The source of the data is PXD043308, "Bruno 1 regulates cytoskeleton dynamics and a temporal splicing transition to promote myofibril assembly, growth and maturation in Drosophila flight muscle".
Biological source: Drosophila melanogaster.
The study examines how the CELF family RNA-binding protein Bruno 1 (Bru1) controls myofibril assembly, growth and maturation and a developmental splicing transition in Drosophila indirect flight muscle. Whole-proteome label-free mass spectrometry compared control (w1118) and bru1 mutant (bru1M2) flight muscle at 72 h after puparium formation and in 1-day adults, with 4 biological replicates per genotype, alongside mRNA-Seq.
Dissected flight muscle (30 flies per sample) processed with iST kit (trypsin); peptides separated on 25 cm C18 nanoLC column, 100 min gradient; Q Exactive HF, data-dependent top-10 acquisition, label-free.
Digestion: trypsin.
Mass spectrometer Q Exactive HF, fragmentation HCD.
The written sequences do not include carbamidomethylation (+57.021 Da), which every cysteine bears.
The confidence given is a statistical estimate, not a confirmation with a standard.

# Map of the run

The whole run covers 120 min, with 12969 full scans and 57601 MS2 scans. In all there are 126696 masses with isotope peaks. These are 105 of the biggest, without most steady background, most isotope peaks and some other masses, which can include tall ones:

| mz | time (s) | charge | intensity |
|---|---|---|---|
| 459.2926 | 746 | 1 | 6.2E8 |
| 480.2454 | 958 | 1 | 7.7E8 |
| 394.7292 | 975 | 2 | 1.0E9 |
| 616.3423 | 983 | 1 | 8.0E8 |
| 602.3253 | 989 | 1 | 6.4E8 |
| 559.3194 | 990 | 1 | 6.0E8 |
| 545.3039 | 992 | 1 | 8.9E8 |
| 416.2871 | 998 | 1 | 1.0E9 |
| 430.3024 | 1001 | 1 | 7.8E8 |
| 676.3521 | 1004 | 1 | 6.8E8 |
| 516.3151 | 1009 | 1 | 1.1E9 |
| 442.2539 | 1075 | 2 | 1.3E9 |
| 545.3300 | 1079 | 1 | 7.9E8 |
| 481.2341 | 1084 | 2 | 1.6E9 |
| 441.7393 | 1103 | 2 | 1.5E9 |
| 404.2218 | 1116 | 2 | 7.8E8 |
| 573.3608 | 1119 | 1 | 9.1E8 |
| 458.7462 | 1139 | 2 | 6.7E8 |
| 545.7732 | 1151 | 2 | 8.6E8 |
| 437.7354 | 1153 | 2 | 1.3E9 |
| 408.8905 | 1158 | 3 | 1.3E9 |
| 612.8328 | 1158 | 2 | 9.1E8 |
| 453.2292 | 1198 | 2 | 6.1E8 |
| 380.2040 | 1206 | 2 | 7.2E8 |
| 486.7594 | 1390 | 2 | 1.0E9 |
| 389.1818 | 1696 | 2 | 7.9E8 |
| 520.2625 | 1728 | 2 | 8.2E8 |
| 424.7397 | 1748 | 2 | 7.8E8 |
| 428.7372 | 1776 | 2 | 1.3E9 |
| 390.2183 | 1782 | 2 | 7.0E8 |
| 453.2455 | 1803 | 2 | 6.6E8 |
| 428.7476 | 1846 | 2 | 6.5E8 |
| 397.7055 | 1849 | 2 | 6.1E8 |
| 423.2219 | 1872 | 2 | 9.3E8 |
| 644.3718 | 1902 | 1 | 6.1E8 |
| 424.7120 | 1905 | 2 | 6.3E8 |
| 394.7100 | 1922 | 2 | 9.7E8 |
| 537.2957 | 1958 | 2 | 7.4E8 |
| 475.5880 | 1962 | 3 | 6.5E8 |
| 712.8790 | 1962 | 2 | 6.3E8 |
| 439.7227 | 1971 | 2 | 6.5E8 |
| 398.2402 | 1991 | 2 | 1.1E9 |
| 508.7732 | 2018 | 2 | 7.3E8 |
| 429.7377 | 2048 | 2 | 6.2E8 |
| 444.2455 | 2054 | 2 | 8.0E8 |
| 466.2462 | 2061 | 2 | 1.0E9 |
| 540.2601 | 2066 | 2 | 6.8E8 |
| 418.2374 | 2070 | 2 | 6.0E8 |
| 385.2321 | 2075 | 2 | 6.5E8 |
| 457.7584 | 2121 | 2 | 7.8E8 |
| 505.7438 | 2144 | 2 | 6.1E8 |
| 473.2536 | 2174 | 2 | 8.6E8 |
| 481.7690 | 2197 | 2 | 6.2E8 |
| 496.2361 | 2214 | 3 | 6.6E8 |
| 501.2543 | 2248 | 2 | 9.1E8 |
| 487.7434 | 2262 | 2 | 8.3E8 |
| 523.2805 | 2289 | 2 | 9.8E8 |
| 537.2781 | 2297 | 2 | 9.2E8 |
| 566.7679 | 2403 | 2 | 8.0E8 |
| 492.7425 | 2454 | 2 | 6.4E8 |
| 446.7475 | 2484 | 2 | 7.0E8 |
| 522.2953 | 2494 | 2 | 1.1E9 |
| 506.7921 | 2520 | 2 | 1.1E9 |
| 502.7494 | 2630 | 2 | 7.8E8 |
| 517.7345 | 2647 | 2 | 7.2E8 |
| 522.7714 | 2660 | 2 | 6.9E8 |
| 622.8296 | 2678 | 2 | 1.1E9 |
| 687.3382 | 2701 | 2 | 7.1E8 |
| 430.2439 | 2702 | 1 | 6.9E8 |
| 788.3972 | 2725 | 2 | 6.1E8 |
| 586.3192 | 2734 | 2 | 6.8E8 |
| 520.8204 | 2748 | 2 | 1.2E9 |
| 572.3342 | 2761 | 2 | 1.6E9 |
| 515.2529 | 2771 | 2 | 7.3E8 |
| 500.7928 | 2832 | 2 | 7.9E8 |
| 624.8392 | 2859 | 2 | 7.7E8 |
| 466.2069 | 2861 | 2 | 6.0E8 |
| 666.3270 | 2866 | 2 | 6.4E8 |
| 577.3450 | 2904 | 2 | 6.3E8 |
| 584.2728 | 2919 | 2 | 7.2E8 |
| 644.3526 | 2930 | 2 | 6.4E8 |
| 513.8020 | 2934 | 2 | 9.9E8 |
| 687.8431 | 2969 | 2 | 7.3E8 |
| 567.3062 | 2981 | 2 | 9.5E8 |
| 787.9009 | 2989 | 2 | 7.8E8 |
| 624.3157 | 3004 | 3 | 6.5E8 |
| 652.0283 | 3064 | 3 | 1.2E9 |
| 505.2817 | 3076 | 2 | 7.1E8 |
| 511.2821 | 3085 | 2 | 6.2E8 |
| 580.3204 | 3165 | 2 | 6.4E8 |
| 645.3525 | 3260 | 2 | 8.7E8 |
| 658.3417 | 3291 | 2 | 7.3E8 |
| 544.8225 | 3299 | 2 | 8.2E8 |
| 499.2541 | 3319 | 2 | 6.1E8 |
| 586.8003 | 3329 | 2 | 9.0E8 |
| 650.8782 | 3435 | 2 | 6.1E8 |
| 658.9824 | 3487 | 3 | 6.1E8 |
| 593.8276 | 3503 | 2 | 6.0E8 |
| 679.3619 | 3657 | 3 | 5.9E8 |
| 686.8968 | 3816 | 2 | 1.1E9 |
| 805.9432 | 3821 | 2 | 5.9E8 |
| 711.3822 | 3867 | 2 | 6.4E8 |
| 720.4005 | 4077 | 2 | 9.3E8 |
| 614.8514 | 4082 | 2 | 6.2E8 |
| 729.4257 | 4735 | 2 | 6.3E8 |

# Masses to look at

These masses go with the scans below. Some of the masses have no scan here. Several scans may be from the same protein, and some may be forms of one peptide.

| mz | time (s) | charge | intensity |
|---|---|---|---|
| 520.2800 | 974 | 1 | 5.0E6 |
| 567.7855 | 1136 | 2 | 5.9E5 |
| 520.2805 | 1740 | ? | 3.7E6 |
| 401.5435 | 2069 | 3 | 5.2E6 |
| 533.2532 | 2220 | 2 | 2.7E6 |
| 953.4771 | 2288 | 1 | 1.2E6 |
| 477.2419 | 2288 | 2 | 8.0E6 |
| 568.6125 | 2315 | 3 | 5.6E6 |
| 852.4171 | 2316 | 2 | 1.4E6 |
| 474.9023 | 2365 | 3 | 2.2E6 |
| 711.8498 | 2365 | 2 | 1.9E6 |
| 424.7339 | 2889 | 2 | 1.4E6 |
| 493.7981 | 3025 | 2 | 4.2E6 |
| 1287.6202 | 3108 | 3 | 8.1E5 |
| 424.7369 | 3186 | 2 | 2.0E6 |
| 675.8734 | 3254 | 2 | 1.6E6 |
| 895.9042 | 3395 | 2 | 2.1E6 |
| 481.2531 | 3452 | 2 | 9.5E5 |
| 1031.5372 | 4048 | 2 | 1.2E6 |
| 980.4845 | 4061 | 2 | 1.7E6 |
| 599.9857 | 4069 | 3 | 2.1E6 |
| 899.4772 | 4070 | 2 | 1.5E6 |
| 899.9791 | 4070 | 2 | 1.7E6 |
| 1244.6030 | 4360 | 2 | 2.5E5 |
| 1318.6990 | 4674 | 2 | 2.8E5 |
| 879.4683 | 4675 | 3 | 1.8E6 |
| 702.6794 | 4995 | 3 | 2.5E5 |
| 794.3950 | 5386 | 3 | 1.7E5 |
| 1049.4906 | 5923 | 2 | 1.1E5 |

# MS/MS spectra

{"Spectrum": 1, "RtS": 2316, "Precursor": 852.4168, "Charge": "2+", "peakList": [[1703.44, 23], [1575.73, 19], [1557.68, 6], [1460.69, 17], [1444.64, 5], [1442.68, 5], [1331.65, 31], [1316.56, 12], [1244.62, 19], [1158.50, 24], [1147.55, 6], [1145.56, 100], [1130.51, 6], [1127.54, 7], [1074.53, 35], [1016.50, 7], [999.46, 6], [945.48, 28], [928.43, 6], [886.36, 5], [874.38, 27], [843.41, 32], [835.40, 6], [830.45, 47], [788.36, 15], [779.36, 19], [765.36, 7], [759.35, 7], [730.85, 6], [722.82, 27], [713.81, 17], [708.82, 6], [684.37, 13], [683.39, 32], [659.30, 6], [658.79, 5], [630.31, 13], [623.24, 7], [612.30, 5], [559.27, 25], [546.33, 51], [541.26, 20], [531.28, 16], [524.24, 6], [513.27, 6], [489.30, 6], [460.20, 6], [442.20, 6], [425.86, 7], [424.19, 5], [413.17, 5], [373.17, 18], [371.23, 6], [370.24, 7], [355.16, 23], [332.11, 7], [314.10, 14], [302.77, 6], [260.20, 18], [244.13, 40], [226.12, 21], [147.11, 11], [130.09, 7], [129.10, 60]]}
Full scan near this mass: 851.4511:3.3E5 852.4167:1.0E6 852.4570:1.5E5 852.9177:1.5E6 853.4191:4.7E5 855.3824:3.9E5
Candidate sequences:
1. KDESVAEDFHGTQIK (99%)
Assignments:
  147.11 y1 +K
  260.20 y2 +I
  489.30 y4 +TQ
  546.33 y5 +G
  683.39 y6 +H
  830.45 y7 +F
  945.48 y8 +D
  1074.53 y9 +E
  1145.56 y10 +A
  1244.62 y11 +V
  1331.65 y12 +S
  1460.69 y13 +E
  730.85 y13^2
  1575.73 y14 +D
  788.36 y14^2
  244.13 b2 +KD
  373.17 b3 +E
  460.20 b4 +S
  559.27 b5 +V
  630.31 b6 +A
  759.35 b7 +E
  874.38 b8 +D
  1158.50 b10 +FH
  1316.56 b12 +GT
  658.79 b12^2
  1444.64 b13 +Q
  722.82 b13^2
  779.36 b14^2 +I
  129.10 y1-H2O
  130.09 y1-NH3
  370.24 y3-H2O
  371.23 y3-NH3
  1127.54 y10-H2O
  1442.68 y13-H2O
  226.12 b2-H2O
  355.16 b3-H2O
  442.20 b4-H2O
  541.26 b5-H2O
  612.30 b6-H2O
  713.81 b13-H2O^2
  531.28 a5
  1130.51 a10
  843.41 prec-H2O^2
  314.10 int. DES-H2O
  332.11 int. DES
  659.30 b12^2 13C

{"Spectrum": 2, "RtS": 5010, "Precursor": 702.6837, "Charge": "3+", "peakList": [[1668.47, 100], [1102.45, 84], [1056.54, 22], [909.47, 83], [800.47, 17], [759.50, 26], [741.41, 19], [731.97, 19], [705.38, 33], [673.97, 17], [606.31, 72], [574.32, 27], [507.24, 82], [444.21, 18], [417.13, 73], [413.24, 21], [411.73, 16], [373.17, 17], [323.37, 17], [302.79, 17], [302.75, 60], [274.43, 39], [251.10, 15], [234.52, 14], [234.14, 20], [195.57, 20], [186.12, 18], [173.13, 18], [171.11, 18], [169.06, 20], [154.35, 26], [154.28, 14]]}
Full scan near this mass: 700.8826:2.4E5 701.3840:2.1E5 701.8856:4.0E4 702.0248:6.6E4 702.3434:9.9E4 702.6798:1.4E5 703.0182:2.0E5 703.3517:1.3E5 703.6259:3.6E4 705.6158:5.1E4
Candidate sequences: no confident match

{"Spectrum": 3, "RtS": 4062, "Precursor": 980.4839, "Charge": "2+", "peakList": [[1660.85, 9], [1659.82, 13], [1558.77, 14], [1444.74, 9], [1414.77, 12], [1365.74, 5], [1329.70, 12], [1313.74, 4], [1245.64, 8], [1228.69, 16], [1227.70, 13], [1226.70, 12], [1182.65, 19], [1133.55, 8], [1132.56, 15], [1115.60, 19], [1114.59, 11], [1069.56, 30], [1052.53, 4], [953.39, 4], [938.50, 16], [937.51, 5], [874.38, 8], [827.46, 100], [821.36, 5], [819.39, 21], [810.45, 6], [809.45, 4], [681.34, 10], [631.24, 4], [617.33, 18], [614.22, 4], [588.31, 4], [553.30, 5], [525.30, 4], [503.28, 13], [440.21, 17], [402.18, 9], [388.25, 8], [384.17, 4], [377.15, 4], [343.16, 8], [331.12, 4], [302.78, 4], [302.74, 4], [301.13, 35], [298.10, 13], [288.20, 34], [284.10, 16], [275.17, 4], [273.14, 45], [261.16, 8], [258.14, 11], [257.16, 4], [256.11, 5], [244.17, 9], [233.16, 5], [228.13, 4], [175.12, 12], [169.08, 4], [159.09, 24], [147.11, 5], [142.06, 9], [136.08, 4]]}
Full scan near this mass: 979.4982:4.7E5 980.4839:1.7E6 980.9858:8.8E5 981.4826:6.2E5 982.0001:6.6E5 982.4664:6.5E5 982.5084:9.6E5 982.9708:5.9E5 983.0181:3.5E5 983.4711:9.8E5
Candidate sequences:
1. NWTNDFLNQPLNDLQK (99%)
Assignments:
  147.11 y1 +K
  275.17 y2 +Q
  388.25 y3 +L
  503.28 y4 +D
  617.33 y5 +N
  827.46 y7 +PL
  1069.56 y9 +NQ
  1182.65 y10 +L
  1329.70 y11 +F
  1444.74 y12 +D
  1558.77 y13 +N
  1659.82 y14 +T
  301.13 b2 +NW
  402.18 b3 +T
  631.24 b5 +ND
  257.16 y2-H2O
  258.14 y2-NH3
  809.45 y7-H2O
  937.51 y8-H2O
  938.50 y8-NH3
  1052.53 y9-NH3
  284.10 b2-NH3
  384.17 b3-H2O
  614.22 b5-NH3
  874.38 b7-NH3
  273.14 a2
  228.13 int. LN
  233.16 int. FL-CO
  261.16 int. FL
  331.12 int. TND
  343.16 int. LND
  377.15 int. NDF
  440.21 int. PLND
  553.30 int. PLNDL
  159.09 W immonium

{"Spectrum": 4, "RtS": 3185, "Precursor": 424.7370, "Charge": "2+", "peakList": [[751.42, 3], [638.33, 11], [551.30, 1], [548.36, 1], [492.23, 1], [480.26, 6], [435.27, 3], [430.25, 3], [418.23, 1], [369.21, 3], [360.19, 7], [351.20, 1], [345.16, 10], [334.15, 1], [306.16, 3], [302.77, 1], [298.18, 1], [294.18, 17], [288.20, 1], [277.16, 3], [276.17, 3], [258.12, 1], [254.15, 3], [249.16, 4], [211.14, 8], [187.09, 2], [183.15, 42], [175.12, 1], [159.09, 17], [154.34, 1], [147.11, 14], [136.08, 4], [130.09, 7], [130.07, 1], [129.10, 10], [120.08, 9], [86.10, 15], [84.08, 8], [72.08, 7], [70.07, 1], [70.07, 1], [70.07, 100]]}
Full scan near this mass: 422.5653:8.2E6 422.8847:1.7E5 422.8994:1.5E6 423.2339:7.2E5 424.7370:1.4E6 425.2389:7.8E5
Candidate sequences:
1. PLSAWFK (99%)
Assignments:
  147.11 y1 +K
  294.18 y2 +F
  480.26 y3 +W
  551.30 y4 +A
  638.33 y5 +S
  751.42 y6 +L
  211.14 b2 +PL
  298.18 b3 +S
  369.21 b4 +A
  129.10 y1-H2O
  130.09 y1-NH3
  276.17 y2-H2O
  277.16 y2-NH3
  351.20 b4-H2O
  183.15 a2
  258.12 int. AW
  306.16 int. WF-CO
  334.15 int. WF
  345.16 int. SAW
  492.23 int. SAWF
  70.07 P immonium
  84.08 K-NH3 immonium
  86.10 L/I immonium
  120.08 F immonium
  159.09 W immonium

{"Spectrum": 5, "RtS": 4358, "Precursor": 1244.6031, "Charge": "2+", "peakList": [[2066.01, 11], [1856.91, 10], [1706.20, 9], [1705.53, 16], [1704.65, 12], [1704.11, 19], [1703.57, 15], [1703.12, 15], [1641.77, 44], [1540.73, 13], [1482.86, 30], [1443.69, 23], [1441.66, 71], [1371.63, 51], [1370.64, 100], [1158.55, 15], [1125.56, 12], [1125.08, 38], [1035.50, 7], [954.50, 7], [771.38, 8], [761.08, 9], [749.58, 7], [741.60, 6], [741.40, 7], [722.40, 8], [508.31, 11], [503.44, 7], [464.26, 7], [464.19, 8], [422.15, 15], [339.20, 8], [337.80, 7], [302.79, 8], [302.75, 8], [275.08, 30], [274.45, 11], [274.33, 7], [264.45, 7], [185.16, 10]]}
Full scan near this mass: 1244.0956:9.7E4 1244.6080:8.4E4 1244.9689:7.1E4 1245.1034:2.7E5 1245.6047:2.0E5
Candidate sequences:
1. CNFPITLTVAPDLCNPQNAWR selected as M+1 (90%)
Assignments:
  771.38 y6
  1158.55 y9 +LCN
  1441.66 y12 +APD
  1540.73 y13 +V
  1641.77 y14 +T
  275.08 b2 +CN
  422.15 b3 +F

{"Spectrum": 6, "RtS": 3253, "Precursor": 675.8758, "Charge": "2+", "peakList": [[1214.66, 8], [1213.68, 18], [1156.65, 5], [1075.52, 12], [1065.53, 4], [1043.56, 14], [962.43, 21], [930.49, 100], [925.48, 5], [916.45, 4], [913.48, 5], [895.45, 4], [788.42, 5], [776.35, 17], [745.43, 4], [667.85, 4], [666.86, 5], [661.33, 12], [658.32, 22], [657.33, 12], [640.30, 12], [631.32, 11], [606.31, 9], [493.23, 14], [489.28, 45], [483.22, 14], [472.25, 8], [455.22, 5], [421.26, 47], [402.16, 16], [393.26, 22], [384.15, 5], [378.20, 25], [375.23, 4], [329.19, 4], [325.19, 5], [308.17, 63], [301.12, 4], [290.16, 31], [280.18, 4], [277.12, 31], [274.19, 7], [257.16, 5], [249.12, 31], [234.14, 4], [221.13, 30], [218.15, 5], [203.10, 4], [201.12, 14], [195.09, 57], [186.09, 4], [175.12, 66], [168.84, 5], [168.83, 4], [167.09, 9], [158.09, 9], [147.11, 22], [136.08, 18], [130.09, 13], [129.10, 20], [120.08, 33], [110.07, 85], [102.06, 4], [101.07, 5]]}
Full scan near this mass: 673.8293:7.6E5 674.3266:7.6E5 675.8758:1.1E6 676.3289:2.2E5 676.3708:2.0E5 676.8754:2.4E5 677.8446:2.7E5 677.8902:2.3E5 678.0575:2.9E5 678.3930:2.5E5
Candidate sequences:
1. HGLIPNLLDSGSK (99%)
Assignments:
  147.11 y1 +K
  234.14 y2 +S
  378.20 y4 +SG
  493.23 y5 +D
  606.31 y6 +L
  930.49 y9 +PNL
  1043.56 y10 +I
  1156.65 y11 +L
  1213.68 y12 +G
  195.09 b2 +HG
  308.17 b3 +L
  421.26 b4 +I
  745.43 b7 +PNL
  129.10 y1-H2O
  130.09 y1-NH3
  290.16 b3-H2O
  167.09 a2
  280.18 a3
  393.26 a4
  666.86 prec-H2O^2
  325.19 int. IPN
  110.07 H immonium

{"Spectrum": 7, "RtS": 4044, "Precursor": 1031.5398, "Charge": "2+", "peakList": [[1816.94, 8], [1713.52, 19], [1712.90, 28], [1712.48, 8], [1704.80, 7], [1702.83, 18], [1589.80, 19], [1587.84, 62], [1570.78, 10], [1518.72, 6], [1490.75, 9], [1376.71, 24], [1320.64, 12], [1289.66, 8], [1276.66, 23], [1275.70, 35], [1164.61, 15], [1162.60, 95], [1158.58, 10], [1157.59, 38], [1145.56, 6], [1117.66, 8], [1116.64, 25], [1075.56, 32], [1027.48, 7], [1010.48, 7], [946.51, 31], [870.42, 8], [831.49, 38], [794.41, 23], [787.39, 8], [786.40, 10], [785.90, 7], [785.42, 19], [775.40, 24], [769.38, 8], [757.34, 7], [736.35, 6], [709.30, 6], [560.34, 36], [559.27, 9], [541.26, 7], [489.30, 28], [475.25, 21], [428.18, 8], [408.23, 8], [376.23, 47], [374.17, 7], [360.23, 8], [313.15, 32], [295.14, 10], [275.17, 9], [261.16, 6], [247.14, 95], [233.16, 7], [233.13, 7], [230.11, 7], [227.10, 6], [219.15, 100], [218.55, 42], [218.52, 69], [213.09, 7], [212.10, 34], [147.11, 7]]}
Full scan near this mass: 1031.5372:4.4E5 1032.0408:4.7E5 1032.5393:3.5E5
Candidate sequences:
1. VFLDPNTLSEDGTIALTQK (99%)
Assignments:
  147.11 y1 +K
  275.17 y2 +Q
  489.30 y4 +LT
  560.34 y5 +A
  831.49 y8 +GTI
  946.51 y9 +D
  1075.56 y10 +E
  1162.60 y11 +S
  1275.70 y12 +L
  1376.71 y13 +T
  1490.75 y14 +N
  1587.84 y15 +P
  794.41 y15^2
  1702.83 y16 +D
  247.14 b2 +VF
  360.23 b3 +L
  475.25 b4 +D
  787.39 b7 +PNT
  1145.56 y11-NH3
  1570.78 y15-NH3
  785.42 y15-H2O^2
  785.90 y15-NH3^2
  769.38 b7-H2O
  219.15 a2
  212.10 int. PN
  213.09 int. DP
  230.11 int. TQ
  233.16 int. FL-CO
  261.16 int. FL
  295.14 int. PNT-H2O
  313.15 int. PNT
  786.40 y15-NH3^2 13C

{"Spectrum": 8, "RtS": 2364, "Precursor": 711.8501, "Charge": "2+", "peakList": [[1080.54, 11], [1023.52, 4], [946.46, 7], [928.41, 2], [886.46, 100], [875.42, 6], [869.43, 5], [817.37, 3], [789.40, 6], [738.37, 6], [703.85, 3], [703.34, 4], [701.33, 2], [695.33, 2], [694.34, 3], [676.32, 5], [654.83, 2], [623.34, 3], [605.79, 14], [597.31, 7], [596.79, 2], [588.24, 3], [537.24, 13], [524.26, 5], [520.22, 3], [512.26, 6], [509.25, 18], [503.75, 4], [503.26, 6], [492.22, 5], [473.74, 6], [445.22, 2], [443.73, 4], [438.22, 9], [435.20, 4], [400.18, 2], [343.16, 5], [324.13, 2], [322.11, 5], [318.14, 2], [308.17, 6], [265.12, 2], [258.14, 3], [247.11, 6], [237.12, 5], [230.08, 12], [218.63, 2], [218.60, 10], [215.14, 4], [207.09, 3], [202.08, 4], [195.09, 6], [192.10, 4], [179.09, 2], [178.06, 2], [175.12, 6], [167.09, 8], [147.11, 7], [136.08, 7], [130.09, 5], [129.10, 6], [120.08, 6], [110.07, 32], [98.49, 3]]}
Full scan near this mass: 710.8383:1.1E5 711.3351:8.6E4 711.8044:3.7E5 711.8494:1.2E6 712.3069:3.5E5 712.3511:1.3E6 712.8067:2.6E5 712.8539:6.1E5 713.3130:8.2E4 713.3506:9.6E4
Candidate sequences:
1. NDLGHPLCNNLR (99%)
Assignments:
  175.12 y1 +R
  676.32 y5
  789.40 y6 +L
  886.46 y7 +P
  443.73 y7^2
  1023.52 y8 +H
  512.26 y8^2
  1080.54 y9 +G
  597.31 y10^2 +L
  654.83 y11^2 +D
  230.08 b2 +ND
  343.16 b3 +L
  400.18 b4 +G
  537.24 b5 +H
  869.43 y7-NH3
  503.75 y8-NH3^2
  520.22 b5-NH3
  202.08 a2
  509.25 a5
  703.34 prec-NH3^2
  167.09 int. GH-CO
  195.09 int. GH
  308.17 int. LGH
  110.07 H immonium

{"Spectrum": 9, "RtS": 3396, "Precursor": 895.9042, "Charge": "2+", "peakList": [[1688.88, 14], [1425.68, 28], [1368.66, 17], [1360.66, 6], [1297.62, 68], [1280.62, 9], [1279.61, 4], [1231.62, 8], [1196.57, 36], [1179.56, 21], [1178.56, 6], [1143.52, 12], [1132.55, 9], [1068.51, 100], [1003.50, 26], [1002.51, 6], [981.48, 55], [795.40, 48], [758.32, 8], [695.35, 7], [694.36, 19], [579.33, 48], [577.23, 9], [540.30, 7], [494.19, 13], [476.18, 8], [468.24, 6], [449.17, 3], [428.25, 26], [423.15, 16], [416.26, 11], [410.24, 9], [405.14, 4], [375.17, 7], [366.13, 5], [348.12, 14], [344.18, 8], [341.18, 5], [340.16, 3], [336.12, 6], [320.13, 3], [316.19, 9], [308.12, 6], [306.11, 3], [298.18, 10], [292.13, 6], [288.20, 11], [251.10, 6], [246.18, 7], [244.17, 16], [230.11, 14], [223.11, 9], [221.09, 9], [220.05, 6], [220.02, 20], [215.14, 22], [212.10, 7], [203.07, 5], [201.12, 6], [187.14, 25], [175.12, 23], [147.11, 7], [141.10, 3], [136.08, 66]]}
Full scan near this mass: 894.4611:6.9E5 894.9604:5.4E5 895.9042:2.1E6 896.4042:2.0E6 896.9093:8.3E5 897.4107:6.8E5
Candidate sequences:
1. DSYGATQSWTDYQLR (99%)
Assignments:
  175.12 y1 +R
  288.20 y2 +L
  416.26 y3 +Q
  579.33 y4 +Y
  694.36 y5 +D
  795.40 y6 +T
  981.48 y7 +W
  1068.51 y8 +S
  1196.57 y9 +Q
  1297.62 y10 +T
  1368.66 y11 +A
  1425.68 y12 +G
  203.07 b2 +DS
  366.13 b3 +Y
  423.15 b4 +G
  494.19 b5 +A
  1178.56 y9-H2O
  1179.56 y9-NH3
  1279.61 y10-H2O
  348.12 b3-H2O
  405.14 b4-H2O
  476.18 b5-H2O
  577.23 b6-H2O
  212.10 int. TQ-H2O
  221.09 int. YG
  223.11 int. SY-CO
  230.11 int. TQ
  251.10 int. SY
  292.13 int. YQ
  308.12 int. SYG
  375.17 int. SWT
  136.08 Y immonium

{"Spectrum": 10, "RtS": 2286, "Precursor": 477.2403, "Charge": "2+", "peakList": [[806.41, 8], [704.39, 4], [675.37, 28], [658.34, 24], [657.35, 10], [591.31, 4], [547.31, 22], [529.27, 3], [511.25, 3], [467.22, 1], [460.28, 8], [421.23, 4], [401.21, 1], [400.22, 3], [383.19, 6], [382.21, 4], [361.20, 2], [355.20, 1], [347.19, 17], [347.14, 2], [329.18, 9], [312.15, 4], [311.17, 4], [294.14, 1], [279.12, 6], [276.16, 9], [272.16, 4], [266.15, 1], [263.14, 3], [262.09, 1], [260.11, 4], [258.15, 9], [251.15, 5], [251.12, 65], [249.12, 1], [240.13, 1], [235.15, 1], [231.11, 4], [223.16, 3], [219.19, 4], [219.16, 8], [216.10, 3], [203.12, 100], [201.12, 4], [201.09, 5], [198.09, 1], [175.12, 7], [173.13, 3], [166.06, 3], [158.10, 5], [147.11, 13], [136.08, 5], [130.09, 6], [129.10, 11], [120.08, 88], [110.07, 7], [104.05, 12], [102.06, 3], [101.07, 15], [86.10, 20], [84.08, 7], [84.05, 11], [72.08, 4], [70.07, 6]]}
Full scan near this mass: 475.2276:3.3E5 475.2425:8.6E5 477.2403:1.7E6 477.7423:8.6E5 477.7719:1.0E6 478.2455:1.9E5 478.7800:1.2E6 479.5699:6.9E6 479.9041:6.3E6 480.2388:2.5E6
Candidate sequences:
1. FMQSLAEK (99%)
Assignments:
  147.11 y1 +K
  276.16 y2 +E
  347.19 y3 +A
  460.28 y4 +L
  547.31 y5 +S
  675.37 y6 +Q
  806.41 y7 +M
  279.12 b2 +FM
  129.10 y1-H2O
  130.09 y1-NH3
  258.15 y2-H2O
  329.18 y3-H2O
  657.35 y6-H2O
  658.34 y6-NH3
  251.12 a2
  173.13 int. SL-CO
  198.09 int. QS-H2O
  201.09 int. AE
  201.12 int. SL
  216.10 int. QS
  260.11 int. MQ
  272.16 int. SLA
  400.22 int. QSLA
  401.21 int. SLAE
  84.05 E-H2O immonium
  84.08 K-NH3 immonium
  86.10 L/I immonium
  101.07 Q immonium
  102.06 E immonium
  104.05 M immonium
  120.08 F immonium

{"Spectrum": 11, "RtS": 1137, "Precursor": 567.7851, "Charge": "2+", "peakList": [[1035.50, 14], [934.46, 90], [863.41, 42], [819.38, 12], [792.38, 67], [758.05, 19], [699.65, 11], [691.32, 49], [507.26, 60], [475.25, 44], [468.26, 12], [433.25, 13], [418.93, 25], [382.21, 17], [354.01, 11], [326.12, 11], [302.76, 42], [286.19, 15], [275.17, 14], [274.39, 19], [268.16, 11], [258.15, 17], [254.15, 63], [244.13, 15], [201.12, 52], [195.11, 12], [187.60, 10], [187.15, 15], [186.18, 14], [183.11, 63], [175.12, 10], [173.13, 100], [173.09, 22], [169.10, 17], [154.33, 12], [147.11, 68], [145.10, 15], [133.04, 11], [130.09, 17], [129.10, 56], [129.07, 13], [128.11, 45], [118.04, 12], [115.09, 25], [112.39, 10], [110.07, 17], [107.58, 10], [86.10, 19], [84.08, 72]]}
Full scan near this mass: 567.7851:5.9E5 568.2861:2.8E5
Candidate sequences:
1. VTAATSEAEQK (99%)
Assignments:
  147.11 y1 +K
  275.17 y2 +Q
  475.25 y4 +AE
  691.32 y6 +SE
  792.38 y7 +T
  863.41 y8 +A
  934.46 y9 +A
  1035.50 y10 +T
  201.12 b2 +VT
  129.10 y1-H2O
  130.09 y1-NH3
  258.15 y2-NH3
  183.11 b2-H2O
  254.15 b3-H2O
  173.13 a2
  145.10 int. TA-CO
  173.09 int. TA
  244.13 int. TAA
  84.08 K-NH3 immonium

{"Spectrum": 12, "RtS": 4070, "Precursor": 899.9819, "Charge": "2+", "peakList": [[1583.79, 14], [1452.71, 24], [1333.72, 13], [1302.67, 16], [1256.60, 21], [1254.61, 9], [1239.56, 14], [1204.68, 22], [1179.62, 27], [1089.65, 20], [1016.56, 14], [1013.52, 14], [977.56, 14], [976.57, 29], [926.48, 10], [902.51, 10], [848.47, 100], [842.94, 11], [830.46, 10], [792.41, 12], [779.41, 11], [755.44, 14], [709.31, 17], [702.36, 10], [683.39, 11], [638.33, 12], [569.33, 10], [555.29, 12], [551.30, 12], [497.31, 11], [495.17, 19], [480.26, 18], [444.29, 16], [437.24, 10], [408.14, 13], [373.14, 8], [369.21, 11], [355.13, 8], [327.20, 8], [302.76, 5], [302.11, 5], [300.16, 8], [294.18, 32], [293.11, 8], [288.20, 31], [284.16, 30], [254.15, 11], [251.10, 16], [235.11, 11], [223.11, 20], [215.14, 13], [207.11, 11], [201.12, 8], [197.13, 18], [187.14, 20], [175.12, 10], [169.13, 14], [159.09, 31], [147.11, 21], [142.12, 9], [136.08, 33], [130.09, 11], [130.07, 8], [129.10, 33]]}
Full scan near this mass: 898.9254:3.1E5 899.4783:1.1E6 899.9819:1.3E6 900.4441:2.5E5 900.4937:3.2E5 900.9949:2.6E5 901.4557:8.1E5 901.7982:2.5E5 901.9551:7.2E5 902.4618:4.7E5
Candidate sequences:
1. LTSYEDLKPLSAWFK selected as M+1 (99%)
Assignments:
  147.11 y1 +K
  294.18 y2 +F
  480.26 y3 +W
  551.30 y4 +A
  638.33 y5 +S
  848.47 y7 +PL
  976.57 y8 +K
  1089.65 y9 +L
  1204.68 y10 +D
  1333.72 y11 +E
  792.41 y13^2 +SY
  842.94 y14^2 +T
  215.14 b2 +LT
  709.31 b6
  129.10 y1-H2O
  130.09 y1-NH3
  830.46 y7-H2O
  197.13 b2-H2O
  284.16 b3-H2O
  187.14 a2
  201.12 int. LS
  223.11 int. SY-CO
  251.10 int. SY
  293.11 int. YE
  369.21 int. PLSA
  408.14 int. YED
  495.17 int. SYED
  555.29 int. PLSAW
  702.36 int. PLSAWF
  136.08 Y immonium
  159.09 W immonium

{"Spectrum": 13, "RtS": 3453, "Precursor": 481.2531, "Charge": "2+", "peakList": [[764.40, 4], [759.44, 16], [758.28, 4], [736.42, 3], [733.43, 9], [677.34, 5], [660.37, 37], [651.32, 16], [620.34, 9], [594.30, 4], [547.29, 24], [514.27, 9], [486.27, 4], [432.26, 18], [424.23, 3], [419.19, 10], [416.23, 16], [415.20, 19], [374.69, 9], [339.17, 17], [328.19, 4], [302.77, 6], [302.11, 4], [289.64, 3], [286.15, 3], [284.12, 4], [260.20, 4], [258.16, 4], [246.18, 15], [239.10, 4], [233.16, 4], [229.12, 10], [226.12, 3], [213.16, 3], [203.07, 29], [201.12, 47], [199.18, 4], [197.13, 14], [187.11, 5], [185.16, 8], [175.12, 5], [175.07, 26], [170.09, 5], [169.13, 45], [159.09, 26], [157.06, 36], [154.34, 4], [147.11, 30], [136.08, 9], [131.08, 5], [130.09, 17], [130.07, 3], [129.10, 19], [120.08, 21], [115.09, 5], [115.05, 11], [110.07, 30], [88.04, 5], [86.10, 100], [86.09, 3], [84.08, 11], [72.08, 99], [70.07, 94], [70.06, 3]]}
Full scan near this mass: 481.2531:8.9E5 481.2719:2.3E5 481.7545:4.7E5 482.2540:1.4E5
Candidate sequences:
1. SDVLDWVK (99%)
Assignments:
  147.11 y1 +K
  246.18 y2 +V
  432.26 y3 +W
  547.29 y4 +D
  660.37 y5 +L
  759.44 y6 +V
  203.07 b2 +SD
  129.10 y1-H2O
  130.09 y1-NH3
  284.12 b3-H2O
  175.07 a2
  185.16 int. VL-CO
  201.12 int. LD-CO
  213.16 int. VL
  229.12 int. LD
  258.16 int. WV-CO
  286.15 int. WV
  328.19 int. DVL
  415.20 int. LDW
  514.27 int. VLDW
  72.08 V immonium
  84.08 K-NH3 immonium
  86.10 L/I immonium
  88.04 D immonium
  159.09 W immonium

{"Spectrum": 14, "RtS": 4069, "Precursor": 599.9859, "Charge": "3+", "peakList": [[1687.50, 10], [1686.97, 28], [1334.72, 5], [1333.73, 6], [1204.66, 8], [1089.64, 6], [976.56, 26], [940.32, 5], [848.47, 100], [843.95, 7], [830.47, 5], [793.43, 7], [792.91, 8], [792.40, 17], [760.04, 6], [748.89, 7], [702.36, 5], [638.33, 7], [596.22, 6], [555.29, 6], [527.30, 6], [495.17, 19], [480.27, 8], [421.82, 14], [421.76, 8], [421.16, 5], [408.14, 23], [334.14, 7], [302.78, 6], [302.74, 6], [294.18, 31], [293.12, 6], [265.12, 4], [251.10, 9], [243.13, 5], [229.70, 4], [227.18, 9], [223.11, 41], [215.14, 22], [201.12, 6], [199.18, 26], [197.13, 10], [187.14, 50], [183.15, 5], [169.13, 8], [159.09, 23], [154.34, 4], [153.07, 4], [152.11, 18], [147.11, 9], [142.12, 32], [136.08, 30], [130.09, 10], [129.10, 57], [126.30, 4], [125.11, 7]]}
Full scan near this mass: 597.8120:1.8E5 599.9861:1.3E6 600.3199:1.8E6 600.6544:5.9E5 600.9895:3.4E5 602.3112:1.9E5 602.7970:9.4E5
Compared with scan 4, this peptide measures about 949.48 Da heavier. Shared peaks include scan 4's y1, y2, y3 and y5.
Candidate sequences:
1. LTSYEDLKPLSAWFK (99%)
Assignments:
  147.11 y1 +K
  294.18 y2 +F
  480.27 y3 +W
  638.33 y5 +SA
  848.47 y7 +PL
  976.56 y8 +K
  1089.64 y9 +L
  1204.66 y10 +D
  1333.73 y11 +E
  748.89 y12^2 +Y
  792.40 y13^2 +S
  215.14 b2 +LT
  129.10 y1-H2O
  130.09 y1-NH3
  830.47 y7-H2O
  197.13 b2-H2O
  187.14 a2
  201.12 int. LS
  223.11 int. SY-CO
  251.10 int. SY
  265.12 int. YE-CO
  293.12 int. YE
  408.14 int. YED
  495.17 int. SYED
  555.29 int. PLSAW
  702.36 int. PLSAWF
  136.08 Y immonium
  159.09 W immonium

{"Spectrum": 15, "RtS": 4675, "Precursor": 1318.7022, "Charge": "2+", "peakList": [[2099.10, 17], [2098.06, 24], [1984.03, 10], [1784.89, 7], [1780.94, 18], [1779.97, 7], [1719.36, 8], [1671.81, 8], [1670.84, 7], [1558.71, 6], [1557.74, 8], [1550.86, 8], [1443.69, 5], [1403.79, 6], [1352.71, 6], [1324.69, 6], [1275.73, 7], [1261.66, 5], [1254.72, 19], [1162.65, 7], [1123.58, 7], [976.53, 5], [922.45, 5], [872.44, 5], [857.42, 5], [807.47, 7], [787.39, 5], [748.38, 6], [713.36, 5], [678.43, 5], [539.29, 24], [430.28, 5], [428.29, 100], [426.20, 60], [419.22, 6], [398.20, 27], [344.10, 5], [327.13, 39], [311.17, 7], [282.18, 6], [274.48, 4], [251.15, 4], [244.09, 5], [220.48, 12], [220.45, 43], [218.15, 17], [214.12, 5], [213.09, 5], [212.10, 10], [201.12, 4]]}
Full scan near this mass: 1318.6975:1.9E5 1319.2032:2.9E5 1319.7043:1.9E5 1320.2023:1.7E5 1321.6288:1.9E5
Candidate sequences:
1. DPNVINGFTQFQLNLQEHIPLAK (99%)
Assignments:
  218.15 y2 +AK
  428.29 y4 +PL
  678.43 y6 +HI
  807.47 y7 +E
  1162.65 y10 +NLQ
  1275.73 y11 +L
  1403.79 y12 +Q
  1550.86 y13 +F
  1779.97 y15 +TQ
  1984.03 y17 +GF
  213.09 b2 +DP
  327.13 b3 +N
  426.20 b4 +V
  539.29 b5 +I
  857.42 b8 +NGF
  201.12 y2-NH3
  398.20 a4
  212.10 int. PN
  214.12 int. NV
  251.15 int. HI
  282.18 int. PLA
  311.17 int. PNV

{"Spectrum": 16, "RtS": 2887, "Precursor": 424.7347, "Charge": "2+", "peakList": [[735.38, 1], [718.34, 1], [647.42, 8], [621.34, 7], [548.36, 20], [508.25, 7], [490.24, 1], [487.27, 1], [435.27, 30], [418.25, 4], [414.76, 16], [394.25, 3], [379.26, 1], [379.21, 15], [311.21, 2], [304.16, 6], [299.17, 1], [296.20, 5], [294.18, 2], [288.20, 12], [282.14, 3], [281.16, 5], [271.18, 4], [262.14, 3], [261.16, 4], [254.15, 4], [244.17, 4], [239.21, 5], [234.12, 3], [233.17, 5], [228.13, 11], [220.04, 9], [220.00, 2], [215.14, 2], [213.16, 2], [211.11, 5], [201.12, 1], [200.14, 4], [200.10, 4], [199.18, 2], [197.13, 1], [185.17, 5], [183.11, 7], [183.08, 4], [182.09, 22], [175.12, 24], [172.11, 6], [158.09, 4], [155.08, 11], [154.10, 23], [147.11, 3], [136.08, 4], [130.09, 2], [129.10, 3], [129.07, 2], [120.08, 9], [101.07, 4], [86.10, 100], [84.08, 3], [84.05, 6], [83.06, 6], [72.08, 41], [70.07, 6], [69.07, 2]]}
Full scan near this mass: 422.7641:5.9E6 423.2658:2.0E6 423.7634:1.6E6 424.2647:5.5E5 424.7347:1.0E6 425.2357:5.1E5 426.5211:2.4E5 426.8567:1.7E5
Candidate sequences:
1. LNLEGFR (99%)
Assignments:
  175.12 y1 +R
  379.21 y3 +GF
  508.25 y4 +E
  621.34 y5 +L
  735.38 y6 +N
  228.13 b2 +LN
  158.09 y1-NH3
  490.24 y4-H2O
  211.11 b2-NH3
  200.14 a2
  84.05 E-H2O immonium
  86.10 L/I immonium
  120.08 F immonium
Probable second peptide in the scan: QAVIFLR (2+), giving b2 200.10, y2 288.20, b3 299.17, y3 435.27, y4 548.36, y5 647.42

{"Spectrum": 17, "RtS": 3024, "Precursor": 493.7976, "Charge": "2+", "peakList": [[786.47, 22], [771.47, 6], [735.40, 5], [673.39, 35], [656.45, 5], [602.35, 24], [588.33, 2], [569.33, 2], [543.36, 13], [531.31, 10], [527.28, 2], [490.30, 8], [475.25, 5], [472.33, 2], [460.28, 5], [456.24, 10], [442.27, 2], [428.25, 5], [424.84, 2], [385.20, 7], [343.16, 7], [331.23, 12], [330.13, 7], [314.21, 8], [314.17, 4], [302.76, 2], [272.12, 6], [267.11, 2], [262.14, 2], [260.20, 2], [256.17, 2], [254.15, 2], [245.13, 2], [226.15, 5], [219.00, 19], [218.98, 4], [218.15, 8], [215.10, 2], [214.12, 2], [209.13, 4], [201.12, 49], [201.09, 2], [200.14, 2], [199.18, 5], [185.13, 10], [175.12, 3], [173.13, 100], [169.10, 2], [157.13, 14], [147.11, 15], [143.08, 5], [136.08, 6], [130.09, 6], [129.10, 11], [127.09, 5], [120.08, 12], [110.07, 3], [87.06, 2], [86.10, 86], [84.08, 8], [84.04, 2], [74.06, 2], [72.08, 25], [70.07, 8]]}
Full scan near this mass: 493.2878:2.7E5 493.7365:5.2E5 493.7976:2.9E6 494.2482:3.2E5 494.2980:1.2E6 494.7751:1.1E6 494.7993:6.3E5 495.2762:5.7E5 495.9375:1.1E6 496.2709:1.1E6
Candidate sequences:
1. SLIARDRR (55%)
Assignments:
  175.12 y1 +R
  602.35 y4 +RDR
  673.39 y5 +A
  786.47 y6 +I
  201.12 b2 +SL
  314.21 b3 +I
  173.13 a2
  157.13 int. IA-CO
  185.13 int. IA
  86.10 L/I immonium

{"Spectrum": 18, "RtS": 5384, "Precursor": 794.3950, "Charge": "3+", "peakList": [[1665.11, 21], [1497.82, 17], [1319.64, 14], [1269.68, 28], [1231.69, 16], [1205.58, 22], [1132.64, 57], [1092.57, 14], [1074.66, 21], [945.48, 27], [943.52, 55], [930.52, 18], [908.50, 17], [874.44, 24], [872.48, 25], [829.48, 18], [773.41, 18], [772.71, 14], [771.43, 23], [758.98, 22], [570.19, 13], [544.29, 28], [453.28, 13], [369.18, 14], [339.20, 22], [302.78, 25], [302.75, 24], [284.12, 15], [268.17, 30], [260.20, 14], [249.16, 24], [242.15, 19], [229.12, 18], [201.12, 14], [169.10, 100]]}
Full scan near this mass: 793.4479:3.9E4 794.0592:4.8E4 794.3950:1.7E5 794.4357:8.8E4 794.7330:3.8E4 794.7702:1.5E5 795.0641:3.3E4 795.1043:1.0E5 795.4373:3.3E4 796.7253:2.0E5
Candidate sequences:
1. ADIWSFGITAIEMATGTAPYHK selected as M+1 (60%)
Assignments:
  544.29 y4
  773.41 y7 +GTA
  874.44 y8 +T
  945.48 y9 +A
  1205.58 y11 +EM

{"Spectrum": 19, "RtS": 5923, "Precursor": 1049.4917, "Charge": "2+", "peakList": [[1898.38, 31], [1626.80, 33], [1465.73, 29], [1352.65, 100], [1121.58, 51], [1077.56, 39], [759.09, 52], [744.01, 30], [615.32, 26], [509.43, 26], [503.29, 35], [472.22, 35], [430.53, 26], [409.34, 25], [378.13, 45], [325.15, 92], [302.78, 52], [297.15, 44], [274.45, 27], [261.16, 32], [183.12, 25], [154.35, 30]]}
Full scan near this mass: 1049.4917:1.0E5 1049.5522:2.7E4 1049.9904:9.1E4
Candidate sequences:
1. [Gln->pyro-Glu]-QNVFDDFQAAAEYLIENK (90%)
Assignments:
  261.16 y2 +NK
  503.29 y4 +IE
  1121.58 y10
  325.15 b3 +[Gln->pyro-Glu]-QNV
  472.22 b4 +F
  297.15 a3
  378.13 int. FDD

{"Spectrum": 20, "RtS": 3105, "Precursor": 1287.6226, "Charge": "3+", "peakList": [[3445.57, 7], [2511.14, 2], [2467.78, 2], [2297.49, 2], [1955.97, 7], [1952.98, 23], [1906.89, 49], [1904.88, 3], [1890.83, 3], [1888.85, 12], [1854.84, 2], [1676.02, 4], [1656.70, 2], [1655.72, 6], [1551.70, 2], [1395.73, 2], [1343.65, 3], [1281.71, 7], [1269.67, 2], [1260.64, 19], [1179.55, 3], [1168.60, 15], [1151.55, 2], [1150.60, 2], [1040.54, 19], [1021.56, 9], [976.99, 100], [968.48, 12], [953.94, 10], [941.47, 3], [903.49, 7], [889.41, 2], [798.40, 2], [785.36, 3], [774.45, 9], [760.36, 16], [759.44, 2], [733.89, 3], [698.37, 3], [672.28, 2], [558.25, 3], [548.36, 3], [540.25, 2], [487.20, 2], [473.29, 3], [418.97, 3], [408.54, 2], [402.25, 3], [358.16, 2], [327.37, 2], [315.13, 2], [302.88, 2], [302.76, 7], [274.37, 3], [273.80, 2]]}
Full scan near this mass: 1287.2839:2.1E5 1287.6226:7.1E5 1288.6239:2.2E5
Candidate sequences: no reliable match

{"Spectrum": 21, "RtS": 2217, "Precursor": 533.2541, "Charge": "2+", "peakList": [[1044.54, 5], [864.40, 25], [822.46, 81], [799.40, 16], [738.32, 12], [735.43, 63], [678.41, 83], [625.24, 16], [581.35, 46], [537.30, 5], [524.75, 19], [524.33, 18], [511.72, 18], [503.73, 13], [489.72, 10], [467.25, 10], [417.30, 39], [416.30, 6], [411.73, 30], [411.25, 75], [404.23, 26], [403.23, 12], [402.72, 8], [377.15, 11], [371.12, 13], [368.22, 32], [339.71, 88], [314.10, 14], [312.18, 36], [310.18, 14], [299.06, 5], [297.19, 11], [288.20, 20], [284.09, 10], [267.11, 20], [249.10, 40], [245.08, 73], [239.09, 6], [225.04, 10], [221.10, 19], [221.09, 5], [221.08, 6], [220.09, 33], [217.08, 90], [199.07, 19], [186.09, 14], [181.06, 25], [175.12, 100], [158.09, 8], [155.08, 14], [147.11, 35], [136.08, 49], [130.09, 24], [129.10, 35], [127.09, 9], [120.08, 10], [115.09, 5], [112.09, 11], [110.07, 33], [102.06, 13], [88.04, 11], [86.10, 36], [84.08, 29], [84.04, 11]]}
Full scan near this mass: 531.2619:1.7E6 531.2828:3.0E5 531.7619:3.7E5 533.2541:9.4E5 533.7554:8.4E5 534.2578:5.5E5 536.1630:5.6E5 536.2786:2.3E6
Candidate sequences:
1. EHFDNLYK (95%)
Assignments:
  147.11 y1 +K
  310.18 y2 +Y
  537.30 y4 +NL
  799.40 y6 +FD
  267.11 b2 +EH
  129.10 y1-H2O
  130.09 y1-NH3
  249.10 b2-H2O
  625.24 b5-H2O
  738.32 b6-H2O
  102.06 a1
  84.04 E-H2O immonium
  84.08 K-NH3 immonium
  86.10 L/I immonium
  88.04 D immonium
  110.07 H immonium
  120.08 F immonium
  136.08 Y immonium

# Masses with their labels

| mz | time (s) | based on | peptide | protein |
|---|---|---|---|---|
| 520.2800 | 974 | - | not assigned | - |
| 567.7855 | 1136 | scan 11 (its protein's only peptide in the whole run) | VTAATSEAEQK | bur (rests on one peptide) |
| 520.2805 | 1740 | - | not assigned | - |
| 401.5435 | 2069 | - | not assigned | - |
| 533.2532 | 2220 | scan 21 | EHFDNLYK | Prolyl endopeptidase (Q9VKW5) |
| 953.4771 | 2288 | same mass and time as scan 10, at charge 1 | FMQSLAEK | Glycogen debranching enzyme (C7LAB1) |
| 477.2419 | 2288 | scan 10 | FMQSLAEK | Glycogen debranching enzyme (C7LAB1) |
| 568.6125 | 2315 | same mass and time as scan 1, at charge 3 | KDESVAEDFHGTQIK | Prolyl endopeptidase (Q9VKW5) |
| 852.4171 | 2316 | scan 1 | KDESVAEDFHGTQIK | Prolyl endopeptidase (Q9VKW5) |
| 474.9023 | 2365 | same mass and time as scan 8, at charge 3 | NDLGHPLCNNLR | Glycogen debranching enzyme (C7LAB1) |
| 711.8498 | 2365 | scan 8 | NDLGHPLCNNLR | Glycogen debranching enzyme (C7LAB1) |
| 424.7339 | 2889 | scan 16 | LNLEGFR | Prolyl endopeptidase (Q9VKW5) |
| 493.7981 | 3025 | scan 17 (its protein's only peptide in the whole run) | SLIARDRR (uncertain) | Dhc93AB, if the peptide is right (rests on one peptide) |
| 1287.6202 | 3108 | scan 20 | not assigned | - |
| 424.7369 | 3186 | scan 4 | PLSAWFK | Glycogen debranching enzyme (C7LAB1) |
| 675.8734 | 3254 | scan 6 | HGLIPNLLDSGSK | Glycogen debranching enzyme (C7LAB1) |
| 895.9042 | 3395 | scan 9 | DSYGATQSWTDYQLR | Glycogen debranching enzyme (C7LAB1) |
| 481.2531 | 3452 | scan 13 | SDVLDWVK | Prolyl endopeptidase (Q9VKW5) |
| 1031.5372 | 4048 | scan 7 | VFLDPNTLSEDGTIALTQK | Prolyl endopeptidase (Q9VKW5) |
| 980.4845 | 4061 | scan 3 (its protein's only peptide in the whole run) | NWTNDFLNQPLNDLQK | EMC8-9 (rests on one peptide) |
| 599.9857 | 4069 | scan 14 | LTSYEDLKPLSAWFK | Glycogen debranching enzyme (C7LAB1) |
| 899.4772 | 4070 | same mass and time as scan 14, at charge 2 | LTSYEDLKPLSAWFK | Glycogen debranching enzyme (C7LAB1) |
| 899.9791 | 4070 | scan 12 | LTSYEDLKPLSAWFK selected as M+1 | Glycogen debranching enzyme (C7LAB1) |
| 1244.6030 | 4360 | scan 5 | CNFPITLTVAPDLCNPQNAWR selected as M+1 | Glycogen debranching enzyme (C7LAB1) |
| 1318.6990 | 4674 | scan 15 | DPNVINGFTQFQLNLQEHIPLAK | Glycogen debranching enzyme (C7LAB1) |
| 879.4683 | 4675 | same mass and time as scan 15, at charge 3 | DPNVINGFTQFQLNLQEHIPLAK | Glycogen debranching enzyme (C7LAB1) |
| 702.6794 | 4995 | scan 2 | not assigned | - |
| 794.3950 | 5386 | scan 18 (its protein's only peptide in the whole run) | ADIWSFGITAIEMATGTAPYHK selected as M+1 (uncertain) | fray, if the peptide is right (rests on one peptide) |
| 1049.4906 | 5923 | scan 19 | [Gln->pyro-Glu]-QNVFDDFQAAAEYLIENK | Prolyl endopeptidase (Q9VKW5) |

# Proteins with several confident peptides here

- Scans 1, 7, 13, 16, 19 and 21: 6 peptides of Prolyl endopeptidase (Dmel\CG5355, Q9VKW5). These scans cover residues 55-69, 158-176, 379-386, 471-477, 569-586 and 651-658 of its 756 residues.
- Scans 4, 5, 6, 8, 9, 10, 12, 14 and 15: 8 peptides of Glycogen debranching enzyme (CG9485-RB, C7LAB1). These scans cover residues 922-944, 1067-1078, 1091-1105, 1240-1252, 1403-1410 and 1466-1501 of its 1640 residues.